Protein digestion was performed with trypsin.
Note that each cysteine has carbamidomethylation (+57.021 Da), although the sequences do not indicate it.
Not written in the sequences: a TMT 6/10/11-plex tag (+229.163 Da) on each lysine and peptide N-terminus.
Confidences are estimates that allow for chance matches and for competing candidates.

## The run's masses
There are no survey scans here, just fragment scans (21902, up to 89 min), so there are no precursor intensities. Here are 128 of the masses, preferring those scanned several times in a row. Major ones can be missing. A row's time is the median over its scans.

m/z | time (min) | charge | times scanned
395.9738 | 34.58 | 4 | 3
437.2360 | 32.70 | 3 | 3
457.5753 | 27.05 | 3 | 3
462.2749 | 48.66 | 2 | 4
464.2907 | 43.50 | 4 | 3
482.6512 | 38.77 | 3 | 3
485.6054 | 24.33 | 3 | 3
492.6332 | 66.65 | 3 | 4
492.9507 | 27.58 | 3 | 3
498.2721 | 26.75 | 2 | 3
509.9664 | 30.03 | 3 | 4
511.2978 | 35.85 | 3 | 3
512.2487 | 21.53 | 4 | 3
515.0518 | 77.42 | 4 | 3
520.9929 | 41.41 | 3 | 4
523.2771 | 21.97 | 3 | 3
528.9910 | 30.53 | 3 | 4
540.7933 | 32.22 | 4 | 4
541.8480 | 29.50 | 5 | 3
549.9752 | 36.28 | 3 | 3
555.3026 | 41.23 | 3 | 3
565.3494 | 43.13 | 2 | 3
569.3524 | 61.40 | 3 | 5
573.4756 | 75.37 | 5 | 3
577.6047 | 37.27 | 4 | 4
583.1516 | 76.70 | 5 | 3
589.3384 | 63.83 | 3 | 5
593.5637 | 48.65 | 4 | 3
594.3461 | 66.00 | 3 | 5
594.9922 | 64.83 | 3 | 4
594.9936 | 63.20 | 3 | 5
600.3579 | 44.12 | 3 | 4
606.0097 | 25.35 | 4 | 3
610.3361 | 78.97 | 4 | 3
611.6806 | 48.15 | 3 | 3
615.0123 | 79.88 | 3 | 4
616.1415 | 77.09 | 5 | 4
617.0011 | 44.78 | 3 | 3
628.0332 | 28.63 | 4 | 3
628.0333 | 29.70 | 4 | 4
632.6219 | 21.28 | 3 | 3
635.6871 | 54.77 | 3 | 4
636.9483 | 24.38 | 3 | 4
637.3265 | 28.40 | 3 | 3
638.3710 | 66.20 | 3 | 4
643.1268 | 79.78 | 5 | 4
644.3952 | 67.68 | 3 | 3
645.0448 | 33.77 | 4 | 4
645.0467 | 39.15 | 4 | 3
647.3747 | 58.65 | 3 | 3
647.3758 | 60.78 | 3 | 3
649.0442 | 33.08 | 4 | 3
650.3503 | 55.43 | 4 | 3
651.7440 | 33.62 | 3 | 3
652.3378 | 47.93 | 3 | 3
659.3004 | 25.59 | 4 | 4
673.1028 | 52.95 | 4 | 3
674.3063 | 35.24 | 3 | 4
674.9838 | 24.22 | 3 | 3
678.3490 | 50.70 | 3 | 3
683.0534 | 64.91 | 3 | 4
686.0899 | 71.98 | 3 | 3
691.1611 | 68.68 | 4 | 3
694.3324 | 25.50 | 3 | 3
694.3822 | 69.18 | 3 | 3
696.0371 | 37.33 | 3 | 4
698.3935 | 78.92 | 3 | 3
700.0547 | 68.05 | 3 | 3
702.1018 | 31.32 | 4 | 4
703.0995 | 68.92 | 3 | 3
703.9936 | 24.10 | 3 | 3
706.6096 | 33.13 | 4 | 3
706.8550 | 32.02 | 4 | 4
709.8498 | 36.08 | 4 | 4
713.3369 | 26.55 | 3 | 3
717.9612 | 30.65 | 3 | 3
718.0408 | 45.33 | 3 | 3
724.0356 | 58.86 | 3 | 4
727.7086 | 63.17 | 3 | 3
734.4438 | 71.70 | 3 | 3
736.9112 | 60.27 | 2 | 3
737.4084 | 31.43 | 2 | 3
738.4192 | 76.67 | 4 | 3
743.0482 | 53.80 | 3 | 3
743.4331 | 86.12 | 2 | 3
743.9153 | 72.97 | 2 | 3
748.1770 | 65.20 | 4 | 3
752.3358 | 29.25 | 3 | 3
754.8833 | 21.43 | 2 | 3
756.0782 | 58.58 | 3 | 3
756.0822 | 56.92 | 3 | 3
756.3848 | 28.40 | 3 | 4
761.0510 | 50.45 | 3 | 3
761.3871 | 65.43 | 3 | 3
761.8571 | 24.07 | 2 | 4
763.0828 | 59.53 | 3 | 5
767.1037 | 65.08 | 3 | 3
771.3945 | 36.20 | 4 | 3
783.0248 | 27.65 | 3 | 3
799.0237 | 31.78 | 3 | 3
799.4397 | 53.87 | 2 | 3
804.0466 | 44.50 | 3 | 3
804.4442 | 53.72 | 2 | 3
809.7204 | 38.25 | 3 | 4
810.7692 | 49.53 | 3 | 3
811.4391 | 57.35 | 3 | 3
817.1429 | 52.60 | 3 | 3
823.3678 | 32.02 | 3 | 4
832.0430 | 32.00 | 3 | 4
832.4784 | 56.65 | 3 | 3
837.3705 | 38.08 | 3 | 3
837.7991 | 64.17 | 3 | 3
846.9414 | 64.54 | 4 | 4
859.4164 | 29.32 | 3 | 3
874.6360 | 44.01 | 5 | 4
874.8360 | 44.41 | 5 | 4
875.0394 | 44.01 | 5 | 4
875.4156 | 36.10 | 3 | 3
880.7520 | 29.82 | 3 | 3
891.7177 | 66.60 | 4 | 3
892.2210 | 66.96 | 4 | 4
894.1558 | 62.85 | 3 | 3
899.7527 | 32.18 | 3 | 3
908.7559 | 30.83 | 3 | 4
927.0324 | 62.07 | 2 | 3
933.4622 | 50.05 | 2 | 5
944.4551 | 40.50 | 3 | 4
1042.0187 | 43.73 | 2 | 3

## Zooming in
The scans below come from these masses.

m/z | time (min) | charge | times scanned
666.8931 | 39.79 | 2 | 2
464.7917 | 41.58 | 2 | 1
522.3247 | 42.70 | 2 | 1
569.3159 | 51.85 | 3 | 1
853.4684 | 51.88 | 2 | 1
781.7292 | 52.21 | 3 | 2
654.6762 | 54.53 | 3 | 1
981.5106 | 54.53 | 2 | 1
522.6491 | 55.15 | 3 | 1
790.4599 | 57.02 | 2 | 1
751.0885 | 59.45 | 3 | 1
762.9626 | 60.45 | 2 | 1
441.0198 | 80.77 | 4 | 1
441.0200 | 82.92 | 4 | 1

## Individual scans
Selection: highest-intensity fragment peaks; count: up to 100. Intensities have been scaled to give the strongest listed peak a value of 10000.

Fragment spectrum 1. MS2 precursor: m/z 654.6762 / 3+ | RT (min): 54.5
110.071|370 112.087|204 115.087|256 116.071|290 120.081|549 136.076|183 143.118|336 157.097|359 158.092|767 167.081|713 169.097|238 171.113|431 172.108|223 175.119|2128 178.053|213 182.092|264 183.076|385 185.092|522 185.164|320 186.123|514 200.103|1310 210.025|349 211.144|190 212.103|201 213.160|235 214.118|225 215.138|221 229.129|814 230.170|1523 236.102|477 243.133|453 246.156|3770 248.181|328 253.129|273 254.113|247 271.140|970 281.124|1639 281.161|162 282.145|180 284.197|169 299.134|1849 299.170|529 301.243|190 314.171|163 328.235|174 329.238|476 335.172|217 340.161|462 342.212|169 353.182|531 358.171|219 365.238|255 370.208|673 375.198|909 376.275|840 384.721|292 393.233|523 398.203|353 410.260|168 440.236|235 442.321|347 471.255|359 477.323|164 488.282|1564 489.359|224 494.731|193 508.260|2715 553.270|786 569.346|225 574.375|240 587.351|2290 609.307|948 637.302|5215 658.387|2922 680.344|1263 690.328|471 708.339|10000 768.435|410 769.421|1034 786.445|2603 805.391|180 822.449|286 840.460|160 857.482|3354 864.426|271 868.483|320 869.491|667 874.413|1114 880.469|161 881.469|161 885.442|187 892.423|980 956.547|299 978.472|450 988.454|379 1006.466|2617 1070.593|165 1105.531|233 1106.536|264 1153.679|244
Assignment: YDEAPSNVAQAVIEAR
Probability: 99%
Marked peaks: 112.087 -> immonium R-NH3 | 136.076 -> immonium Y | 143.118 -> int VA-CO | 157.097 -> int PS-CO | 158.092 -> y(1)-NH3 | 167.081 -> int PS-H2O | 169.097 -> int AP | 171.113 -> int VA | 172.108 -> int AQ-CO | 175.119 -> y(1) | 185.092 -> int PS | 185.164 -> int VI-CO | 186.123 -> int NV-CO | 200.103 -> int AQ | 213.160 -> int VI | 214.118 -> int NV | 215.138 -> int IE-CO | 229.129 -> y(2)-NH3 | 230.170 -> whole tag | 243.133 -> int IE | 246.156 -> y(2) | 271.140 -> int AQA | 281.124 -> int PSN-H2O | 284.197 -> int AVI | 299.134 -> int PSN | 299.170 -> int VAQ | 314.171 -> int IEA | 358.171 -> y(3)-NH3 | 365.238 -> a(1) | 370.208 -> int VAQA | 375.198 -> y(3) | 384.721 -> y(7)-H2O 2+ | 393.233 -> b(1) | 398.203 -> int PSNV | 471.255 -> y(4)-NH3 | 488.282 -> y(4) | 508.260 -> b(2) | 587.351 -> y(5) | 609.307 -> a(3) | 637.302 -> b(3) | 658.387 -> y(6) | 680.344 -> a(4) | 690.328 -> b(4)-H2O | 708.339 -> b(4) | 768.435 -> y(7)-H2O | 769.421 -> y(7)-NH3 | 786.445 -> y(7) | 805.391 -> b(5) | 840.460 -> y(8)-NH3 | 857.482 -> y(8) | 864.426 -> a(6) | 874.413 -> b(6)-H2O | 892.423 -> b(6) | 956.547 -> y(9) | 978.472 -> a(7) | 988.454 -> b(7)-H2O | 1006.466 -> b(7) | 1070.593 -> y(10) | 1105.531 -> b(8) | 1106.536 -> b(8) iso1

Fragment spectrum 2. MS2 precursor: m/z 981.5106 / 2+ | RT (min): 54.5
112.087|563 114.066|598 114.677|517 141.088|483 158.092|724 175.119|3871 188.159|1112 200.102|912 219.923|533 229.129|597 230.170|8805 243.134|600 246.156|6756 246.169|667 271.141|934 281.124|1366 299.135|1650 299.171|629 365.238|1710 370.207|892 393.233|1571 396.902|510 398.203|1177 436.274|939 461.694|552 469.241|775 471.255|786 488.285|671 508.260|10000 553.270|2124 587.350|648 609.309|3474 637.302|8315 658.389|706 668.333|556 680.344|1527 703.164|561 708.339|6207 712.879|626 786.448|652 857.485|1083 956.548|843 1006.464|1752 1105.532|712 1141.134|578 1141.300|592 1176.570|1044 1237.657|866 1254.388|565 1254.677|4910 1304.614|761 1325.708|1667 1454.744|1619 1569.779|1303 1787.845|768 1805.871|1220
The same neutral mass as scan 1, in a different charge state and at about the same time. The peaks in common include that scan's y(1), y(2), y(4), y(5), y(6), y(7), y(8) and y(9).
Assignment: YDEAPSNVAQAVIEAR
Probability: 99%
Marked peaks: 112.087 -> immonium R-NH3 | 158.092 -> y(1)-NH3 | 175.119 -> y(1) | 200.102 -> int AQ | 229.129 -> y(2)-NH3 | 230.170 -> whole tag | 243.134 -> int IE | 246.156 -> y(2) | 271.141 -> int AQA | 281.124 -> int PSN-H2O | 299.135 -> int PSN | 299.171 -> int VAQ | 365.238 -> a(1) | 370.207 -> int VAQA | 393.233 -> b(1) | 398.203 -> int PSNV | 469.241 -> int PSNVA | 471.255 -> y(4)-NH3 | 488.285 -> y(4) | 508.260 -> b(2) | 587.350 -> y(5) | 609.309 -> a(3) | 637.302 -> b(3) | 658.389 -> y(6) | 680.344 -> a(4) | 708.339 -> b(4) | 786.448 -> y(7) | 857.485 -> y(8) | 956.548 -> y(9) | 1006.464 -> b(7) | 1105.532 -> b(8) | 1176.570 -> b(9) | 1237.657 -> y(12)-NH3 | 1254.677 -> y(12) | 1304.614 -> b(10) | 1325.708 -> y(13) | 1454.744 -> y(14) | 1569.779 -> y(15)

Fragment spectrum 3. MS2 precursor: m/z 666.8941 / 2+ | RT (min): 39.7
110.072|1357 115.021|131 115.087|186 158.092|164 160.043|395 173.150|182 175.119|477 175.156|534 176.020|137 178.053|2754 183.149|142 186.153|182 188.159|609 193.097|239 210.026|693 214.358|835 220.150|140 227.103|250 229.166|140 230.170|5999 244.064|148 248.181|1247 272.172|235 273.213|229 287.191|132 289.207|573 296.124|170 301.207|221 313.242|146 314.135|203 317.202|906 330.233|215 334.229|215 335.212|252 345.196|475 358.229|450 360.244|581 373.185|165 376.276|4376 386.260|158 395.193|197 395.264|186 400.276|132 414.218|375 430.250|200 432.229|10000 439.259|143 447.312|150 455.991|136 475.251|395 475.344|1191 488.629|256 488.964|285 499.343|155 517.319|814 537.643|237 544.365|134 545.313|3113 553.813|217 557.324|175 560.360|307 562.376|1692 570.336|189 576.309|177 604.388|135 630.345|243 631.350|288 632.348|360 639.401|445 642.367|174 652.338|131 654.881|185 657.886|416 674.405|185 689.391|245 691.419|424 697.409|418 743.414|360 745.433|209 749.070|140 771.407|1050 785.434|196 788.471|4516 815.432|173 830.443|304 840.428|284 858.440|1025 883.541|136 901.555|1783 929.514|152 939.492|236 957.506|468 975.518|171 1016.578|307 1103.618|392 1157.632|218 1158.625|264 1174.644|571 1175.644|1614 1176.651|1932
Assignment: SDLPESVK
Probability: 99%
Marked peaks: 227.103 -> int PE | 230.170 -> whole tag | 289.207 -> a(1) | 296.124 -> int PES-H2O | 314.135 -> int PES | 317.202 -> b(1) | 376.276 -> y(1) | 414.218 -> b(2)-H2O | 432.229 -> b(2) | 475.344 -> y(2) | 517.319 -> a(3) | 544.365 -> y(3)-H2O | 545.313 -> b(3) | 562.376 -> y(3) | 642.367 -> b(4) | 657.886 -> precursor-H2O 2+ | 691.419 -> y(4) | 743.414 -> a(5) | 771.407 -> b(5) | 788.471 -> y(5) | 830.443 -> a(6) | 840.428 -> b(6)-H2O | 858.440 -> b(6) | 883.541 -> y(6)-H2O | 901.555 -> y(6) | 929.514 -> a(7) | 939.492 -> b(7)-H2O | 957.506 -> b(7) | 1016.578 -> y(7)

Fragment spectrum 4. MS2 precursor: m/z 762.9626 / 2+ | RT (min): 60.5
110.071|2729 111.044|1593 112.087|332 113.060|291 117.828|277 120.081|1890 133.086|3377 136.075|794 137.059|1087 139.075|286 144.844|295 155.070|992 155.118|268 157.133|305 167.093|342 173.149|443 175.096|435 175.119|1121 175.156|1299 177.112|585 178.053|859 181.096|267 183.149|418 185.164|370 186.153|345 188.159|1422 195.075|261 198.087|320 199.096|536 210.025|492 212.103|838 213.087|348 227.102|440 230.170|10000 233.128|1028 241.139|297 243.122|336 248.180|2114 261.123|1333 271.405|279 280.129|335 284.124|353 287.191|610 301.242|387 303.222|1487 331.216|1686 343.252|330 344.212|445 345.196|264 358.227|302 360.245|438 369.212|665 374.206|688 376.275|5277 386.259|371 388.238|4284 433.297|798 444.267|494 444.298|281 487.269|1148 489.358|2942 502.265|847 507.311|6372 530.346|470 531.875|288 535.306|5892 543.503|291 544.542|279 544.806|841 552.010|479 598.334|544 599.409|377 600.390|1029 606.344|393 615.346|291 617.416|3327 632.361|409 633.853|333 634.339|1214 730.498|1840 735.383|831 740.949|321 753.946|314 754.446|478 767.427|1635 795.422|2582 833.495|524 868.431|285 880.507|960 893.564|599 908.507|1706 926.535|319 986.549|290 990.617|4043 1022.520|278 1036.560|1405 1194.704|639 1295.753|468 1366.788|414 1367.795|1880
Assignment: TGFPYIQLK
Probability: 99%
Marked peaks: 120.081 -> immonium F | 136.075 -> immonium Y | 230.170 -> whole tag | 233.128 -> int PY-CO | 261.123 -> int PY | 303.222 -> a(1) | 331.216 -> b(1) | 360.245 -> a(2) | 374.206 -> int PYI | 376.275 -> y(1) | 388.238 -> b(2) | 489.358 -> y(2) | 502.265 -> int PYIQ | 507.311 -> a(3) | 535.306 -> b(3) | 599.409 -> y(3)-H2O | 600.390 -> y(3)-NH3 | 615.346 -> int PYIQL | 617.416 -> y(3) | 632.361 -> b(4) | 730.498 -> y(4) | 754.446 -> precursor-NH3 2+ | 767.427 -> a(5) | 795.422 -> b(5) | 880.507 -> a(6) | 893.564 -> y(5) | 908.507 -> b(6) | 990.617 -> y(6) | 1036.560 -> b(7) | 1194.704 -> y(8)

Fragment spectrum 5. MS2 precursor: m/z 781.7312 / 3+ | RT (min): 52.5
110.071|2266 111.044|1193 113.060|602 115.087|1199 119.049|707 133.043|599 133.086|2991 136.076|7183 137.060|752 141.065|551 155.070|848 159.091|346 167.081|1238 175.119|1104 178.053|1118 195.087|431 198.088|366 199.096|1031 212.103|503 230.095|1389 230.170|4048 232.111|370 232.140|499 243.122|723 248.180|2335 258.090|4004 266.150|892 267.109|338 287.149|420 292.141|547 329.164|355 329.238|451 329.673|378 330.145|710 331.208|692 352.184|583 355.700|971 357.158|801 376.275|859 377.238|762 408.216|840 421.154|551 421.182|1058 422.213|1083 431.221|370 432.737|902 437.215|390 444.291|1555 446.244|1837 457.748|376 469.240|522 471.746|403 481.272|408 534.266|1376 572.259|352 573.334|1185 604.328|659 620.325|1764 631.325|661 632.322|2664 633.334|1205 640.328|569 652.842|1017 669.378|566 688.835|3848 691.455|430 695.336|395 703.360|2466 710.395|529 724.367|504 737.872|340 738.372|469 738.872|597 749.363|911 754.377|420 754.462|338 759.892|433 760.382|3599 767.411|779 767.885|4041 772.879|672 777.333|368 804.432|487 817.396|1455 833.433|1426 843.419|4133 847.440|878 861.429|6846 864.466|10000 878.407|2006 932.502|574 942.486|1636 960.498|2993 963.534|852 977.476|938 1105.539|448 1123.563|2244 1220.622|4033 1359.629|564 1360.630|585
Assignment: SEWAGTVYPCVPGHEIVGR
Probability: 99%
Marked peaks: 110.071 -> immonium H | 133.043 -> immonium C(cam) | 136.076 -> immonium Y | 159.091 -> immonium W | 175.119 -> y(1) | 195.087 -> int GH | 230.095 -> int PC-CO | 230.170 -> whole tag | 232.140 -> y(2) | 258.090 -> int PC | 267.109 -> int HE | 292.141 -> int PGH | 331.208 -> y(3) | 355.700 -> y(6) 2+ | 357.158 -> int PCV | 421.154 -> int YPC | 421.182 -> int PGHE | 432.737 -> y(8) 2+ | 437.215 -> int GHEI | 444.291 -> y(4) | 446.244 -> b(2) | 534.266 -> int PGHEI | 573.334 -> y(5) | 604.328 -> a(3) | 632.322 -> b(3) | 633.334 -> int PGHEIV | 703.360 -> b(4) | 710.395 -> y(6) | 760.382 -> b(5) | 767.411 -> y(7) | 833.433 -> a(6) | 843.419 -> b(6)-H2O | 847.440 -> y(8)-NH3 | 861.429 -> b(6) | 864.466 -> y(8) | 932.502 -> a(7) | 942.486 -> b(7)-H2O | 960.498 -> b(7) | 963.534 -> y(9) | 1123.563 -> b(8) | 1220.622 -> b(9)

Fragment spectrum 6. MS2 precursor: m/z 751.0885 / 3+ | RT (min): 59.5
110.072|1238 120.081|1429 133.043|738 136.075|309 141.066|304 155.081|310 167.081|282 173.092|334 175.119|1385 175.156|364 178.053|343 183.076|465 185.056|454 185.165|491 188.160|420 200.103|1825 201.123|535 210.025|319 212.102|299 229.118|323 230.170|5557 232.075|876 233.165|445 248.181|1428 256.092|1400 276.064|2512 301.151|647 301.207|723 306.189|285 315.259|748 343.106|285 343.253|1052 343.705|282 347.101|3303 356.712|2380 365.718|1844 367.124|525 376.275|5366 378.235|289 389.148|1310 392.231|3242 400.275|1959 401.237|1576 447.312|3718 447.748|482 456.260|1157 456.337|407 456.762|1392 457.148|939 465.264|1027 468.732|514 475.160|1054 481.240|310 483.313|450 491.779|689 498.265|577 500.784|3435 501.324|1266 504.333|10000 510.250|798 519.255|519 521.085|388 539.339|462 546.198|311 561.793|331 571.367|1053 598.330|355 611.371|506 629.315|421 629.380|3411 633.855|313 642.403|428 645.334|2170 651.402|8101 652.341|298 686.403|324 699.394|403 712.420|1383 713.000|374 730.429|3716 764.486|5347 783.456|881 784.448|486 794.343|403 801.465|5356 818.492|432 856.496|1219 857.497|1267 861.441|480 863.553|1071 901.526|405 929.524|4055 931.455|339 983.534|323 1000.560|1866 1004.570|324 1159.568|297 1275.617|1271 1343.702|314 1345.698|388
Assignment: AVTQTAQACDLVIFGAK
Probability: 99%
Marked peaks: 120.081 -> immonium F | 133.043 -> immonium C(cam) | 155.081 -> int TA-H2O | 173.092 -> int TA | 200.103 -> int AQ | 201.123 -> int VT | 229.118 -> int DL | 230.170 -> whole tag | 232.075 -> int AC | 276.064 -> int CD | 301.151 -> int QTA | 301.207 -> b(1) | 347.101 -> int ACD | 376.275 -> y(1) | 389.148 -> int CDL | 400.275 -> b(2) | 447.312 -> y(2) | 475.160 -> int QACD | 483.313 -> b(3)-H2O | 501.324 -> b(3) | 504.333 -> y(3) | 611.371 -> b(4)-H2O | 629.380 -> b(4) | 651.402 -> y(4) | 712.420 -> b(5)-H2O | 730.429 -> b(5) | 764.486 -> y(5) | 783.456 -> b(6)-H2O | 801.465 -> b(6) | 863.553 -> y(6) | 901.526 -> a(7) | 929.524 -> b(7) | 983.534 -> b(8)-NH3 | 1000.560 -> b(8) | 1275.617 -> b(10)
Likely co-fragmented peptide: ILDAVDFPPER [z=2] - 175.119 -> y(1) | 456.337 -> b(2) | 498.265 -> y(4) | 571.367 -> b(3) | 642.403 -> b(4) | 645.334 -> y(5) | 856.496 -> b(6)

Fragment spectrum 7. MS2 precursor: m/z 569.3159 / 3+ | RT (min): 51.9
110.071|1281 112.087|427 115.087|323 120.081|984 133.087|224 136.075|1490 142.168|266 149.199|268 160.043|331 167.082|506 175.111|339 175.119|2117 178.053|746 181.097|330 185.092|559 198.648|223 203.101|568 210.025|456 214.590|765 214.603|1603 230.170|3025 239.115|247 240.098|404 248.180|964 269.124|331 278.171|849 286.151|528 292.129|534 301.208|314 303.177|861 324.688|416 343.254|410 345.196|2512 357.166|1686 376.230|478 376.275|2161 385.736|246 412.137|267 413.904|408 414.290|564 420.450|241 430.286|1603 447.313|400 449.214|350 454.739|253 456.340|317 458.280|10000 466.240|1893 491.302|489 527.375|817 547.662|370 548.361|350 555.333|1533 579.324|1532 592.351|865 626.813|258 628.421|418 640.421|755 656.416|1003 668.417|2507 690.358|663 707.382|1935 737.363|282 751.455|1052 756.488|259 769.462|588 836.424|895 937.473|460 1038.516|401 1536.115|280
Assignment: DLPITTEQLYQR
Probability: 99%
Marked peaks: 112.087 -> immonium R-NH3 | 136.075 -> immonium Y | 175.119 -> y(1) | 185.092 -> int TT-H2O | 203.101 -> int TT | 230.170 -> whole tag | 286.151 -> y(2)-NH3 | 292.129 -> int YQ | 303.177 -> y(2) | 345.196 -> b(1) | 430.286 -> a(2) | 449.214 -> y(3)-NH3 | 458.280 -> b(2) | 466.240 -> y(3) | 555.333 -> b(3) | 579.324 -> y(4) | 640.421 -> a(4) | 668.417 -> b(4) | 690.358 -> y(5)-NH3 | 707.382 -> y(5) | 751.455 -> b(5)-H2O | 769.462 -> b(5) | 836.424 -> y(6) | 937.473 -> y(7) | 1038.516 -> y(8)

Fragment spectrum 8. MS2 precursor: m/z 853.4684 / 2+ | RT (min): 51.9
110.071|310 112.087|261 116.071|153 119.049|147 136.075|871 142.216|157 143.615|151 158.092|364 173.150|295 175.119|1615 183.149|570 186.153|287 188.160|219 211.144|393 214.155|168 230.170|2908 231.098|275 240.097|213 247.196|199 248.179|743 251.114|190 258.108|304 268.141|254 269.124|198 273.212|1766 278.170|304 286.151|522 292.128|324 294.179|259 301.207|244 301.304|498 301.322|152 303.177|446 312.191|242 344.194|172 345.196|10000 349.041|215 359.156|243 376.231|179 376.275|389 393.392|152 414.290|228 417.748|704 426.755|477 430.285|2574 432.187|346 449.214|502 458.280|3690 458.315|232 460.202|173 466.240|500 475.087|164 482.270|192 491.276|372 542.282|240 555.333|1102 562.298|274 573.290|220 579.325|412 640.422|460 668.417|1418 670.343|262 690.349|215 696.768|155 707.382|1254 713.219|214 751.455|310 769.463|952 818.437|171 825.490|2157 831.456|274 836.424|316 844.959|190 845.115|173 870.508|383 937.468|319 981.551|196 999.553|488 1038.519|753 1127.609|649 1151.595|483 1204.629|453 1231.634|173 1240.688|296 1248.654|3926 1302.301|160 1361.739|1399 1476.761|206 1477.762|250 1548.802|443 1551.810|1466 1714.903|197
The same neutral mass as scan 7, in a different charge state and at about the same time. Recurring here: that scan's y(1), y(2), y(3), y(4), y(5), y(6), y(7) and y(8).
Assignment: DLPITTEQLYQR
Probability: 99%
Marked peaks: 112.087 -> immonium R-NH3 | 136.075 -> immonium Y | 158.092 -> y(1)-NH3 | 175.119 -> y(1) | 183.149 -> int LP-CO | 211.144 -> int LP | 230.170 -> whole tag | 231.098 -> int TE | 240.097 -> int EQ-H2O | 258.108 -> int EQ | 286.151 -> y(2)-NH3 | 292.128 -> int YQ | 294.179 -> int PIT-H2O | 303.177 -> y(2) | 312.191 -> int PIT | 345.196 -> b(1) | 359.156 -> int TEQ | 430.285 -> a(2) | 449.214 -> y(3)-NH3 | 458.280 -> b(2) | 460.202 -> int TTEQ | 466.240 -> y(3) | 542.282 -> int PITTE | 555.333 -> b(3) | 562.298 -> y(4)-NH3 | 579.325 -> y(4) | 640.422 -> a(4) | 668.417 -> b(4) | 670.343 -> int PITTEQ | 690.349 -> y(5)-NH3 | 707.382 -> y(5) | 751.455 -> b(5)-H2O | 769.463 -> b(5) | 836.424 -> y(6) | 844.959 -> precursor-NH3 2+ | 870.508 -> b(6) | 937.468 -> y(7) | 981.551 -> b(7)-H2O | 999.553 -> b(7) | 1038.519 -> y(8) | 1127.609 -> b(8) | 1151.595 -> y(9) | 1231.634 -> y(10)-NH3 | 1240.688 -> b(9) | 1248.654 -> y(10) | 1361.739 -> y(11)

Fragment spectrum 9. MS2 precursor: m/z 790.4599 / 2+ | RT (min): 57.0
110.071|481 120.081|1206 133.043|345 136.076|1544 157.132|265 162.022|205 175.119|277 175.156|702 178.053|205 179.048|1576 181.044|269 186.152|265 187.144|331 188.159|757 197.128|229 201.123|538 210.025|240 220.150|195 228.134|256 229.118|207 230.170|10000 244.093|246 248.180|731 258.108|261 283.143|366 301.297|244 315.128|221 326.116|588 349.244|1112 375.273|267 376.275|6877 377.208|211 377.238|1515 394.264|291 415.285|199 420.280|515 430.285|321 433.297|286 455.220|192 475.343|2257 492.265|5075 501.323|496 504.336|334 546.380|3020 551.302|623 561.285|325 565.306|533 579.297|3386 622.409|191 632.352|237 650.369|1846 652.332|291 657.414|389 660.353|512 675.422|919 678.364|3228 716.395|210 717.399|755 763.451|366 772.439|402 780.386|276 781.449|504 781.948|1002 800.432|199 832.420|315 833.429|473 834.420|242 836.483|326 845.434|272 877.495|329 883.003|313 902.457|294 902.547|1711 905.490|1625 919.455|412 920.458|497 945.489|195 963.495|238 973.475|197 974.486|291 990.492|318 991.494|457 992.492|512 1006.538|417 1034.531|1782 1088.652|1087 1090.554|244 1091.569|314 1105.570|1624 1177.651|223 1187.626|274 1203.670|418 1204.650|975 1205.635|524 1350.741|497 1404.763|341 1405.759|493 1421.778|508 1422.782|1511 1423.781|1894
Assignment: FDSVLNEAVK
Probability: 99%
Marked peaks: 120.081 -> immonium F | 228.134 -> int LN | 230.170 -> whole tag | 244.093 -> int NE | 315.128 -> int NEA | 349.244 -> a(1) | 376.275 -> y(1) | 377.238 -> b(1) | 475.343 -> y(2) | 492.265 -> b(2) | 546.380 -> y(3) | 551.302 -> a(3) | 561.285 -> b(3)-H2O | 579.297 -> b(3) | 650.369 -> a(4) | 657.414 -> y(4)-H2O | 660.353 -> b(4)-H2O | 675.422 -> y(4) | 678.364 -> b(4) | 772.439 -> y(5)-NH3 | 781.449 -> precursor-H2O 2+ | 781.948 -> precursor-NH3 2+ | 877.495 -> a(6) | 902.547 -> y(6) | 905.490 -> b(6) | 1006.538 -> a(7) | 1034.531 -> b(7) | 1088.652 -> y(8) | 1105.570 -> b(8) | 1203.670 -> y(9)

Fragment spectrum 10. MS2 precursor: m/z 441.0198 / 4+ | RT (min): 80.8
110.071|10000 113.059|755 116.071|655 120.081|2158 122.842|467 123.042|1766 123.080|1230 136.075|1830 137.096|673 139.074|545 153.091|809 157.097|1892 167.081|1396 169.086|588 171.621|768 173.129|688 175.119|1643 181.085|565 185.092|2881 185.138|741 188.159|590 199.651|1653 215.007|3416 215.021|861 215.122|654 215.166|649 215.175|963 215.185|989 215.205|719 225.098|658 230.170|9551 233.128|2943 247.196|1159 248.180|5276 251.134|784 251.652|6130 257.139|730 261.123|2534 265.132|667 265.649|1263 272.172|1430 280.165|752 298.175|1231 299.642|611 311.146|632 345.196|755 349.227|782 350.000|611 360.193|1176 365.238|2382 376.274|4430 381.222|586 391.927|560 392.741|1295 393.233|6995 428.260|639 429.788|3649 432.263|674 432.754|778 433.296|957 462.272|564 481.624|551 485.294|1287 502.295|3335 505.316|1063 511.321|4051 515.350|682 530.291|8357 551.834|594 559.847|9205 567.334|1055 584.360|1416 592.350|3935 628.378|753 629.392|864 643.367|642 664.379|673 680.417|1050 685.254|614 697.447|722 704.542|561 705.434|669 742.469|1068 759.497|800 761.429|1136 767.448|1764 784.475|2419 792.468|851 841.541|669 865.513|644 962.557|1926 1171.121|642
Assignment: YHLPYVLNRK
Probability: 99%
Marked peaks: 110.071 -> immonium H | 136.075 -> immonium Y | 230.170 -> whole tag | 265.649 -> b(2) 2+ | 360.193 -> int PYV | 365.238 -> a(1) | 376.274 -> y(1) | 393.233 -> b(1) | 429.788 -> y(5) 2+ | 502.295 -> a(2) | 511.321 -> y(6) 2+ | 515.350 -> y(2)-NH3 | 530.291 -> b(2) | 559.847 -> y(7) 2+ | 629.392 -> y(3)-NH3 | 742.469 -> y(4)-NH3 | 759.497 -> y(4) | 841.541 -> y(5)-NH3

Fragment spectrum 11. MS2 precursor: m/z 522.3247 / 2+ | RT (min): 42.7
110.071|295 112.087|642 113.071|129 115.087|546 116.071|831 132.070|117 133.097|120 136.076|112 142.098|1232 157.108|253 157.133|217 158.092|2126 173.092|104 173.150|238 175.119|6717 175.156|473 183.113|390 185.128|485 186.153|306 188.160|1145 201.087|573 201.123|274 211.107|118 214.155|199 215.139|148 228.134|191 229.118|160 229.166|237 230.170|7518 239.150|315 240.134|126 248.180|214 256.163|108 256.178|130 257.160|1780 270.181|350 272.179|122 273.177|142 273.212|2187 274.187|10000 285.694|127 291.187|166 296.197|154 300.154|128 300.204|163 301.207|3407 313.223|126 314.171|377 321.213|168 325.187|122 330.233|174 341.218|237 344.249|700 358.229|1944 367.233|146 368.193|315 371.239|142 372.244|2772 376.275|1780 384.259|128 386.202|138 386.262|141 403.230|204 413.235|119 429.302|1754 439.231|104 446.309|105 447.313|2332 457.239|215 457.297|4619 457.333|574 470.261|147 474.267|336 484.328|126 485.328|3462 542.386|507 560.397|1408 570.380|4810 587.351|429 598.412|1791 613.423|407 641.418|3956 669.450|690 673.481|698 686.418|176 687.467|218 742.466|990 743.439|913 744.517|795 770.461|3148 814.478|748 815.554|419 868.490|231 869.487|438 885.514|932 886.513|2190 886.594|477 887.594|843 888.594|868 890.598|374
Assignment: AGVLAEVR
Probability: 99%
Marked peaks: 112.087 -> immonium R-NH3 | 157.108 -> y(1)-H2O | 157.133 -> int LA-CO | 158.092 -> y(1)-NH3 | 173.092 -> int AE-CO | 175.119 -> y(1) | 185.128 -> int LA | 201.087 -> int AE | 201.123 -> int EV-CO | 211.107 -> int EV-H2O | 229.118 -> int EV | 230.170 -> whole tag | 256.178 -> y(2)-H2O | 257.160 -> y(2)-NH3 | 270.181 -> int GVL | 273.212 -> a(1) | 274.187 -> y(2) | 300.154 -> int AEV | 301.207 -> b(1) | 314.171 -> int LAE | 330.233 -> a(2) | 341.218 -> int GVLA | 358.229 -> b(2) | 386.202 -> y(3)-NH3 | 403.230 -> y(3) | 429.302 -> a(3) | 457.239 -> y(4)-NH3 | 457.297 -> b(3) | 474.267 -> y(4) | 542.386 -> a(4) | 570.380 -> b(4) | 587.351 -> y(5) | 613.423 -> a(5) | 641.418 -> b(5) | 686.418 -> y(6) | 742.466 -> a(6) | 743.439 -> y(7) | 770.461 -> b(6)

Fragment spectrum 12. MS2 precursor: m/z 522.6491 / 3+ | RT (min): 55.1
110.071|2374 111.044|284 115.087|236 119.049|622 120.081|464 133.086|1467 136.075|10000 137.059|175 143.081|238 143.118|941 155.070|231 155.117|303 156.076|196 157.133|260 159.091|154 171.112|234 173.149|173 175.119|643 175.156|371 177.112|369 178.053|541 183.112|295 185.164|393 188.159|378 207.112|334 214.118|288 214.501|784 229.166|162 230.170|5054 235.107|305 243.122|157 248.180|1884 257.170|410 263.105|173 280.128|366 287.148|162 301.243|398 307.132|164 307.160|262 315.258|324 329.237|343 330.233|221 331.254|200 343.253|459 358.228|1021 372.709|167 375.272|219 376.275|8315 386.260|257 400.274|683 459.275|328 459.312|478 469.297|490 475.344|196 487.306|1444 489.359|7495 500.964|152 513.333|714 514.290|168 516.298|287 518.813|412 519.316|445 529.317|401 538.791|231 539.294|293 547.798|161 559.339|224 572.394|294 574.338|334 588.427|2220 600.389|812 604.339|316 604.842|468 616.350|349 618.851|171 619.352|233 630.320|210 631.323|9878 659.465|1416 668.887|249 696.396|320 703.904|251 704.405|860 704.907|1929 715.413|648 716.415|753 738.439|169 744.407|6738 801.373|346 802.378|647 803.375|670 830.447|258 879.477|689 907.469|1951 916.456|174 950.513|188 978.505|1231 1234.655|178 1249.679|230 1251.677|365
Assignment: QTGDLYAVLK
Probability: 99%
Marked peaks: 136.075 -> immonium Y | 143.118 -> int AV-CO | 171.112 -> int AV | 207.112 -> int YA-CO | 230.170 -> whole tag | 235.107 -> int YA | 330.233 -> y(4) 2+ | 358.228 -> b(1) | 376.275 -> y(1) | 459.275 -> b(2) | 489.359 -> y(2) | 516.298 -> b(3) | 588.427 -> y(3) | 631.323 -> b(4) | 659.465 -> y(4) | 716.415 -> a(5) | 744.407 -> b(5) | 879.477 -> a(6) | 907.469 -> b(6) | 950.513 -> a(7) | 978.505 -> b(7)

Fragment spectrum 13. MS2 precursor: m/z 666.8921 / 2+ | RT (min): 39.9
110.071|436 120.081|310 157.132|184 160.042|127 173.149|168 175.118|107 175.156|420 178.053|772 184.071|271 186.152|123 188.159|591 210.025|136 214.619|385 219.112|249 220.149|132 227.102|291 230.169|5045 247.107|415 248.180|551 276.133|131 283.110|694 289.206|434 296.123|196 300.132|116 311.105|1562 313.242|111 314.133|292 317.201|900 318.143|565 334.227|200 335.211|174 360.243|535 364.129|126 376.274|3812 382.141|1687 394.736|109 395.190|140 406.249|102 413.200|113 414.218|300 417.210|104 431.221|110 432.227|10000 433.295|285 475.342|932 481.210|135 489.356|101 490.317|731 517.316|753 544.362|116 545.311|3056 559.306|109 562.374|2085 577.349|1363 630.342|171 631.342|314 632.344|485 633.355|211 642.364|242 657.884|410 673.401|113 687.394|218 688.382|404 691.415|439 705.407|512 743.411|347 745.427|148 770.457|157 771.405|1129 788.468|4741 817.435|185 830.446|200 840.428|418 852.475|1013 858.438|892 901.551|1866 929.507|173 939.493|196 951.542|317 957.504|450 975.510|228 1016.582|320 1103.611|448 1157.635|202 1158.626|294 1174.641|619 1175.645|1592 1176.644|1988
Same precursor as scan 3 and at about the same time. Recurring here: scan 3's b(7), y(1), y(2), y(3), y(4), y(5), y(6) and y(7).
Assignment: SDLPESVK
Probability: 99%
Marked peaks: 227.102 -> int PE | 230.169 -> whole tag | 289.206 -> a(1) | 296.123 -> int PES-H2O | 314.133 -> int PES | 317.201 -> b(1) | 376.274 -> y(1) | 394.736 -> y(5) 2+ | 413.200 -> int PESV | 414.218 -> b(2)-H2O | 432.227 -> b(2) | 475.342 -> y(2) | 517.316 -> a(3) | 544.362 -> y(3)-H2O | 545.311 -> b(3) | 562.374 -> y(3) | 642.364 -> b(4) | 657.884 -> precursor-H2O 2+ | 673.401 -> y(4)-H2O | 691.415 -> y(4) | 743.411 -> a(5) | 770.457 -> y(5)-H2O | 771.405 -> b(5) | 788.468 -> y(5) | 830.446 -> a(6) | 840.428 -> b(6)-H2O | 858.438 -> b(6) | 901.551 -> y(6) | 929.507 -> a(7) | 939.493 -> b(7)-H2O | 957.504 -> b(7) | 1016.582 -> y(7)

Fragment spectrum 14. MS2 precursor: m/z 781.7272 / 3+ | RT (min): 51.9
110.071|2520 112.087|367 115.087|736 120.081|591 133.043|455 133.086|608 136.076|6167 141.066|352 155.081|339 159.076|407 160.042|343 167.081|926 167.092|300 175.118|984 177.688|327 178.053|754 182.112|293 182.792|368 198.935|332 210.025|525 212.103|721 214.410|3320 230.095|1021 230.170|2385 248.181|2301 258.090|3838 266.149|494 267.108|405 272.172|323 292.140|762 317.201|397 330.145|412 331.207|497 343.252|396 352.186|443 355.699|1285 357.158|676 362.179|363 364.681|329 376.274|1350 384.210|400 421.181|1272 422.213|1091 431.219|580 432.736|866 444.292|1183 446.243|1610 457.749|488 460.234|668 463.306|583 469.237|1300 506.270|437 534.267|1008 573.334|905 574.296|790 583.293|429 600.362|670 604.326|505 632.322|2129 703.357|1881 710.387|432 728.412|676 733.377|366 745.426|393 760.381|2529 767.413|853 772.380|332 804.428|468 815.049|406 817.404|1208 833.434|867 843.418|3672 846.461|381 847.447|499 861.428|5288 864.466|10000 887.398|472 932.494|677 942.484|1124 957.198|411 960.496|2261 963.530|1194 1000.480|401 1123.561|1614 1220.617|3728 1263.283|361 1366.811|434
The same precursor as scan 5. Shared peaks include scan 5's y(4), y(5), y(6), y(6) 2+, y(7), y(8), y(8) 2+ and y(9).
Assignment: SEWAGTVYPCVPGHEIVGR
Probability: 99%
Marked peaks: 110.071 -> immonium H | 112.087 -> immonium R-NH3 | 133.043 -> immonium C(cam) | 136.076 -> immonium Y | 141.066 -> int GT-H2O | 155.081 -> int PG | 159.076 -> int GT | 175.118 -> y(1) | 230.095 -> int PC-CO | 230.170 -> whole tag | 258.090 -> int PC | 267.108 -> int HE | 292.140 -> int PGH | 317.201 -> b(1) | 331.207 -> y(3) | 355.699 -> y(6) 2+ | 357.158 -> int PCV | 384.210 -> y(7) 2+ | 421.181 -> int PGHE | 432.736 -> y(8) 2+ | 444.292 -> y(4) | 446.243 -> b(2) | 534.267 -> int PGHEI | 573.334 -> y(5) | 604.326 -> a(3) | 632.322 -> b(3) | 703.357 -> b(4) | 710.387 -> y(6) | 760.381 -> b(5) | 767.413 -> y(7) | 833.434 -> a(6) | 843.418 -> b(6)-H2O | 846.461 -> y(8)-H2O | 847.447 -> y(8)-NH3 | 861.428 -> b(6) | 864.466 -> y(8) | 932.494 -> a(7) | 942.484 -> b(7)-H2O | 960.496 -> b(7) | 963.530 -> y(9) | 1123.561 -> b(8) | 1220.617 -> b(9)

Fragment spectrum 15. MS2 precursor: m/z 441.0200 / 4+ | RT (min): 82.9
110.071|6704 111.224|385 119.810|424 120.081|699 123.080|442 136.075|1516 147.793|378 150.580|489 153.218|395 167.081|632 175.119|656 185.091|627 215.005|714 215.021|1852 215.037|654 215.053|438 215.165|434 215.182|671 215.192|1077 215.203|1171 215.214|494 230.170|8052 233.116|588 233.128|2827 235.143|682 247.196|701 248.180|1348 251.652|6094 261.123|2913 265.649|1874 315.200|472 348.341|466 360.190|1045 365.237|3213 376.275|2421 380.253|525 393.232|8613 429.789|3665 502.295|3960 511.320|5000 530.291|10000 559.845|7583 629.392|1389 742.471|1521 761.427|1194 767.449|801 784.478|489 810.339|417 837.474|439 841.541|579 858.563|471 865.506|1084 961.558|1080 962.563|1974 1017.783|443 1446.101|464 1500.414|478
Same precursor as scan 10, but 2 min later. Shared peaks include that scan's b(1), b(2), b(2) 2+, y(1), y(5) 2+, y(6) 2+ and y(7) 2+.
Assignment: YHLPYVLNRK
Probability: 99%
Marked peaks: 110.071 -> immonium H | 136.075 -> immonium Y | 230.170 -> whole tag | 233.128 -> int PY-CO | 261.123 -> int PY | 265.649 -> b(2) 2+ | 315.200 -> y(3)-NH3 2+ | 360.190 -> int PYV | 365.237 -> a(1) | 376.275 -> y(1) | 380.253 -> y(4) 2+ | 393.232 -> b(1) | 429.789 -> y(5) 2+ | 502.295 -> a(2) | 511.320 -> y(6) 2+ | 530.291 -> b(2) | 559.845 -> y(7) 2+ | 629.392 -> y(3)-NH3 | 742.471 -> y(4)-NH3 | 841.541 -> y(5)-NH3 | 858.563 -> y(5)

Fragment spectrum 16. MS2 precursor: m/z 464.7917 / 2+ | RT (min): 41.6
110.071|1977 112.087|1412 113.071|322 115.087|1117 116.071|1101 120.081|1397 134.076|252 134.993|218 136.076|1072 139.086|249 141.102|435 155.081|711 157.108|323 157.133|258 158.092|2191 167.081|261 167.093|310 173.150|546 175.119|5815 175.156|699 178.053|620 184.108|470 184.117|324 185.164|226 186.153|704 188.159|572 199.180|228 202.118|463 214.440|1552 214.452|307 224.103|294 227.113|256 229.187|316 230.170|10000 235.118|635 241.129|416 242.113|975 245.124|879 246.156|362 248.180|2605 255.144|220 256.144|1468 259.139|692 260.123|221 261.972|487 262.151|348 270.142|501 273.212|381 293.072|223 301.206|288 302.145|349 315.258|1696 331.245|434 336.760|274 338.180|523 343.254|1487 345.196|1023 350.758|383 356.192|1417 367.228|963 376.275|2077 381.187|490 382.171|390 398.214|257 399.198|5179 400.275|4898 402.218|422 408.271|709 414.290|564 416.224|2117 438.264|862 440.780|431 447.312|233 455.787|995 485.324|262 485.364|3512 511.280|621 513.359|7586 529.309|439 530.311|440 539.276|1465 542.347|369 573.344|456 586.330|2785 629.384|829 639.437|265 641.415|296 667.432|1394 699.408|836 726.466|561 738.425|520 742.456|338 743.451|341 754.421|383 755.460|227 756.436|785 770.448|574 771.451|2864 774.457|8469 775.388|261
Assignment: LGLPGSR
Probability: 95%
Marked peaks: 112.087 -> immonium R-NH3 | 157.108 -> y(1)-H2O | 158.092 -> y(1)-NH3 | 175.119 -> y(1) | 224.103 -> int PGS-H2O | 230.170 -> whole tag | 242.113 -> int PGS | 245.124 -> y(2)-NH3 | 262.151 -> y(2) | 302.145 -> y(3)-NH3 | 315.258 -> a(1) | 343.254 -> b(1) | 398.214 -> y(4)-H2O | 399.198 -> y(4)-NH3 | 400.275 -> b(2) | 416.224 -> y(4) | 455.787 -> precursor-H2O 2+ | 485.364 -> a(3) | 513.359 -> b(3) | 529.309 -> y(5) | 586.330 -> y(6) | 639.437 -> a(5) | 667.432 -> b(5)

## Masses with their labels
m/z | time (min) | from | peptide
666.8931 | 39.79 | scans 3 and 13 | SDLPESVK
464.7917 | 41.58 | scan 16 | LGLPGSR
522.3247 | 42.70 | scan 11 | AGVLAEVR
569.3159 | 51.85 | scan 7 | DLPITTEQLYQR
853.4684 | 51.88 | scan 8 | DLPITTEQLYQR
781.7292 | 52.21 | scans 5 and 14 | SEWAGTVYPCVPGHEIVGR
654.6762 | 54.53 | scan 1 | YDEAPSNVAQAVIEAR
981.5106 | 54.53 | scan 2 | YDEAPSNVAQAVIEAR
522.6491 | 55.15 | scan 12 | QTGDLYAVLK
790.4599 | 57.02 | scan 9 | FDSVLNEAVK
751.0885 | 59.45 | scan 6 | AVTQTAQACDLVIFGAK
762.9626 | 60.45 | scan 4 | TGFPYIQLK
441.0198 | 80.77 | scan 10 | YHLPYVLNRK
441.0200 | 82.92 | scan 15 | YHLPYVLNRK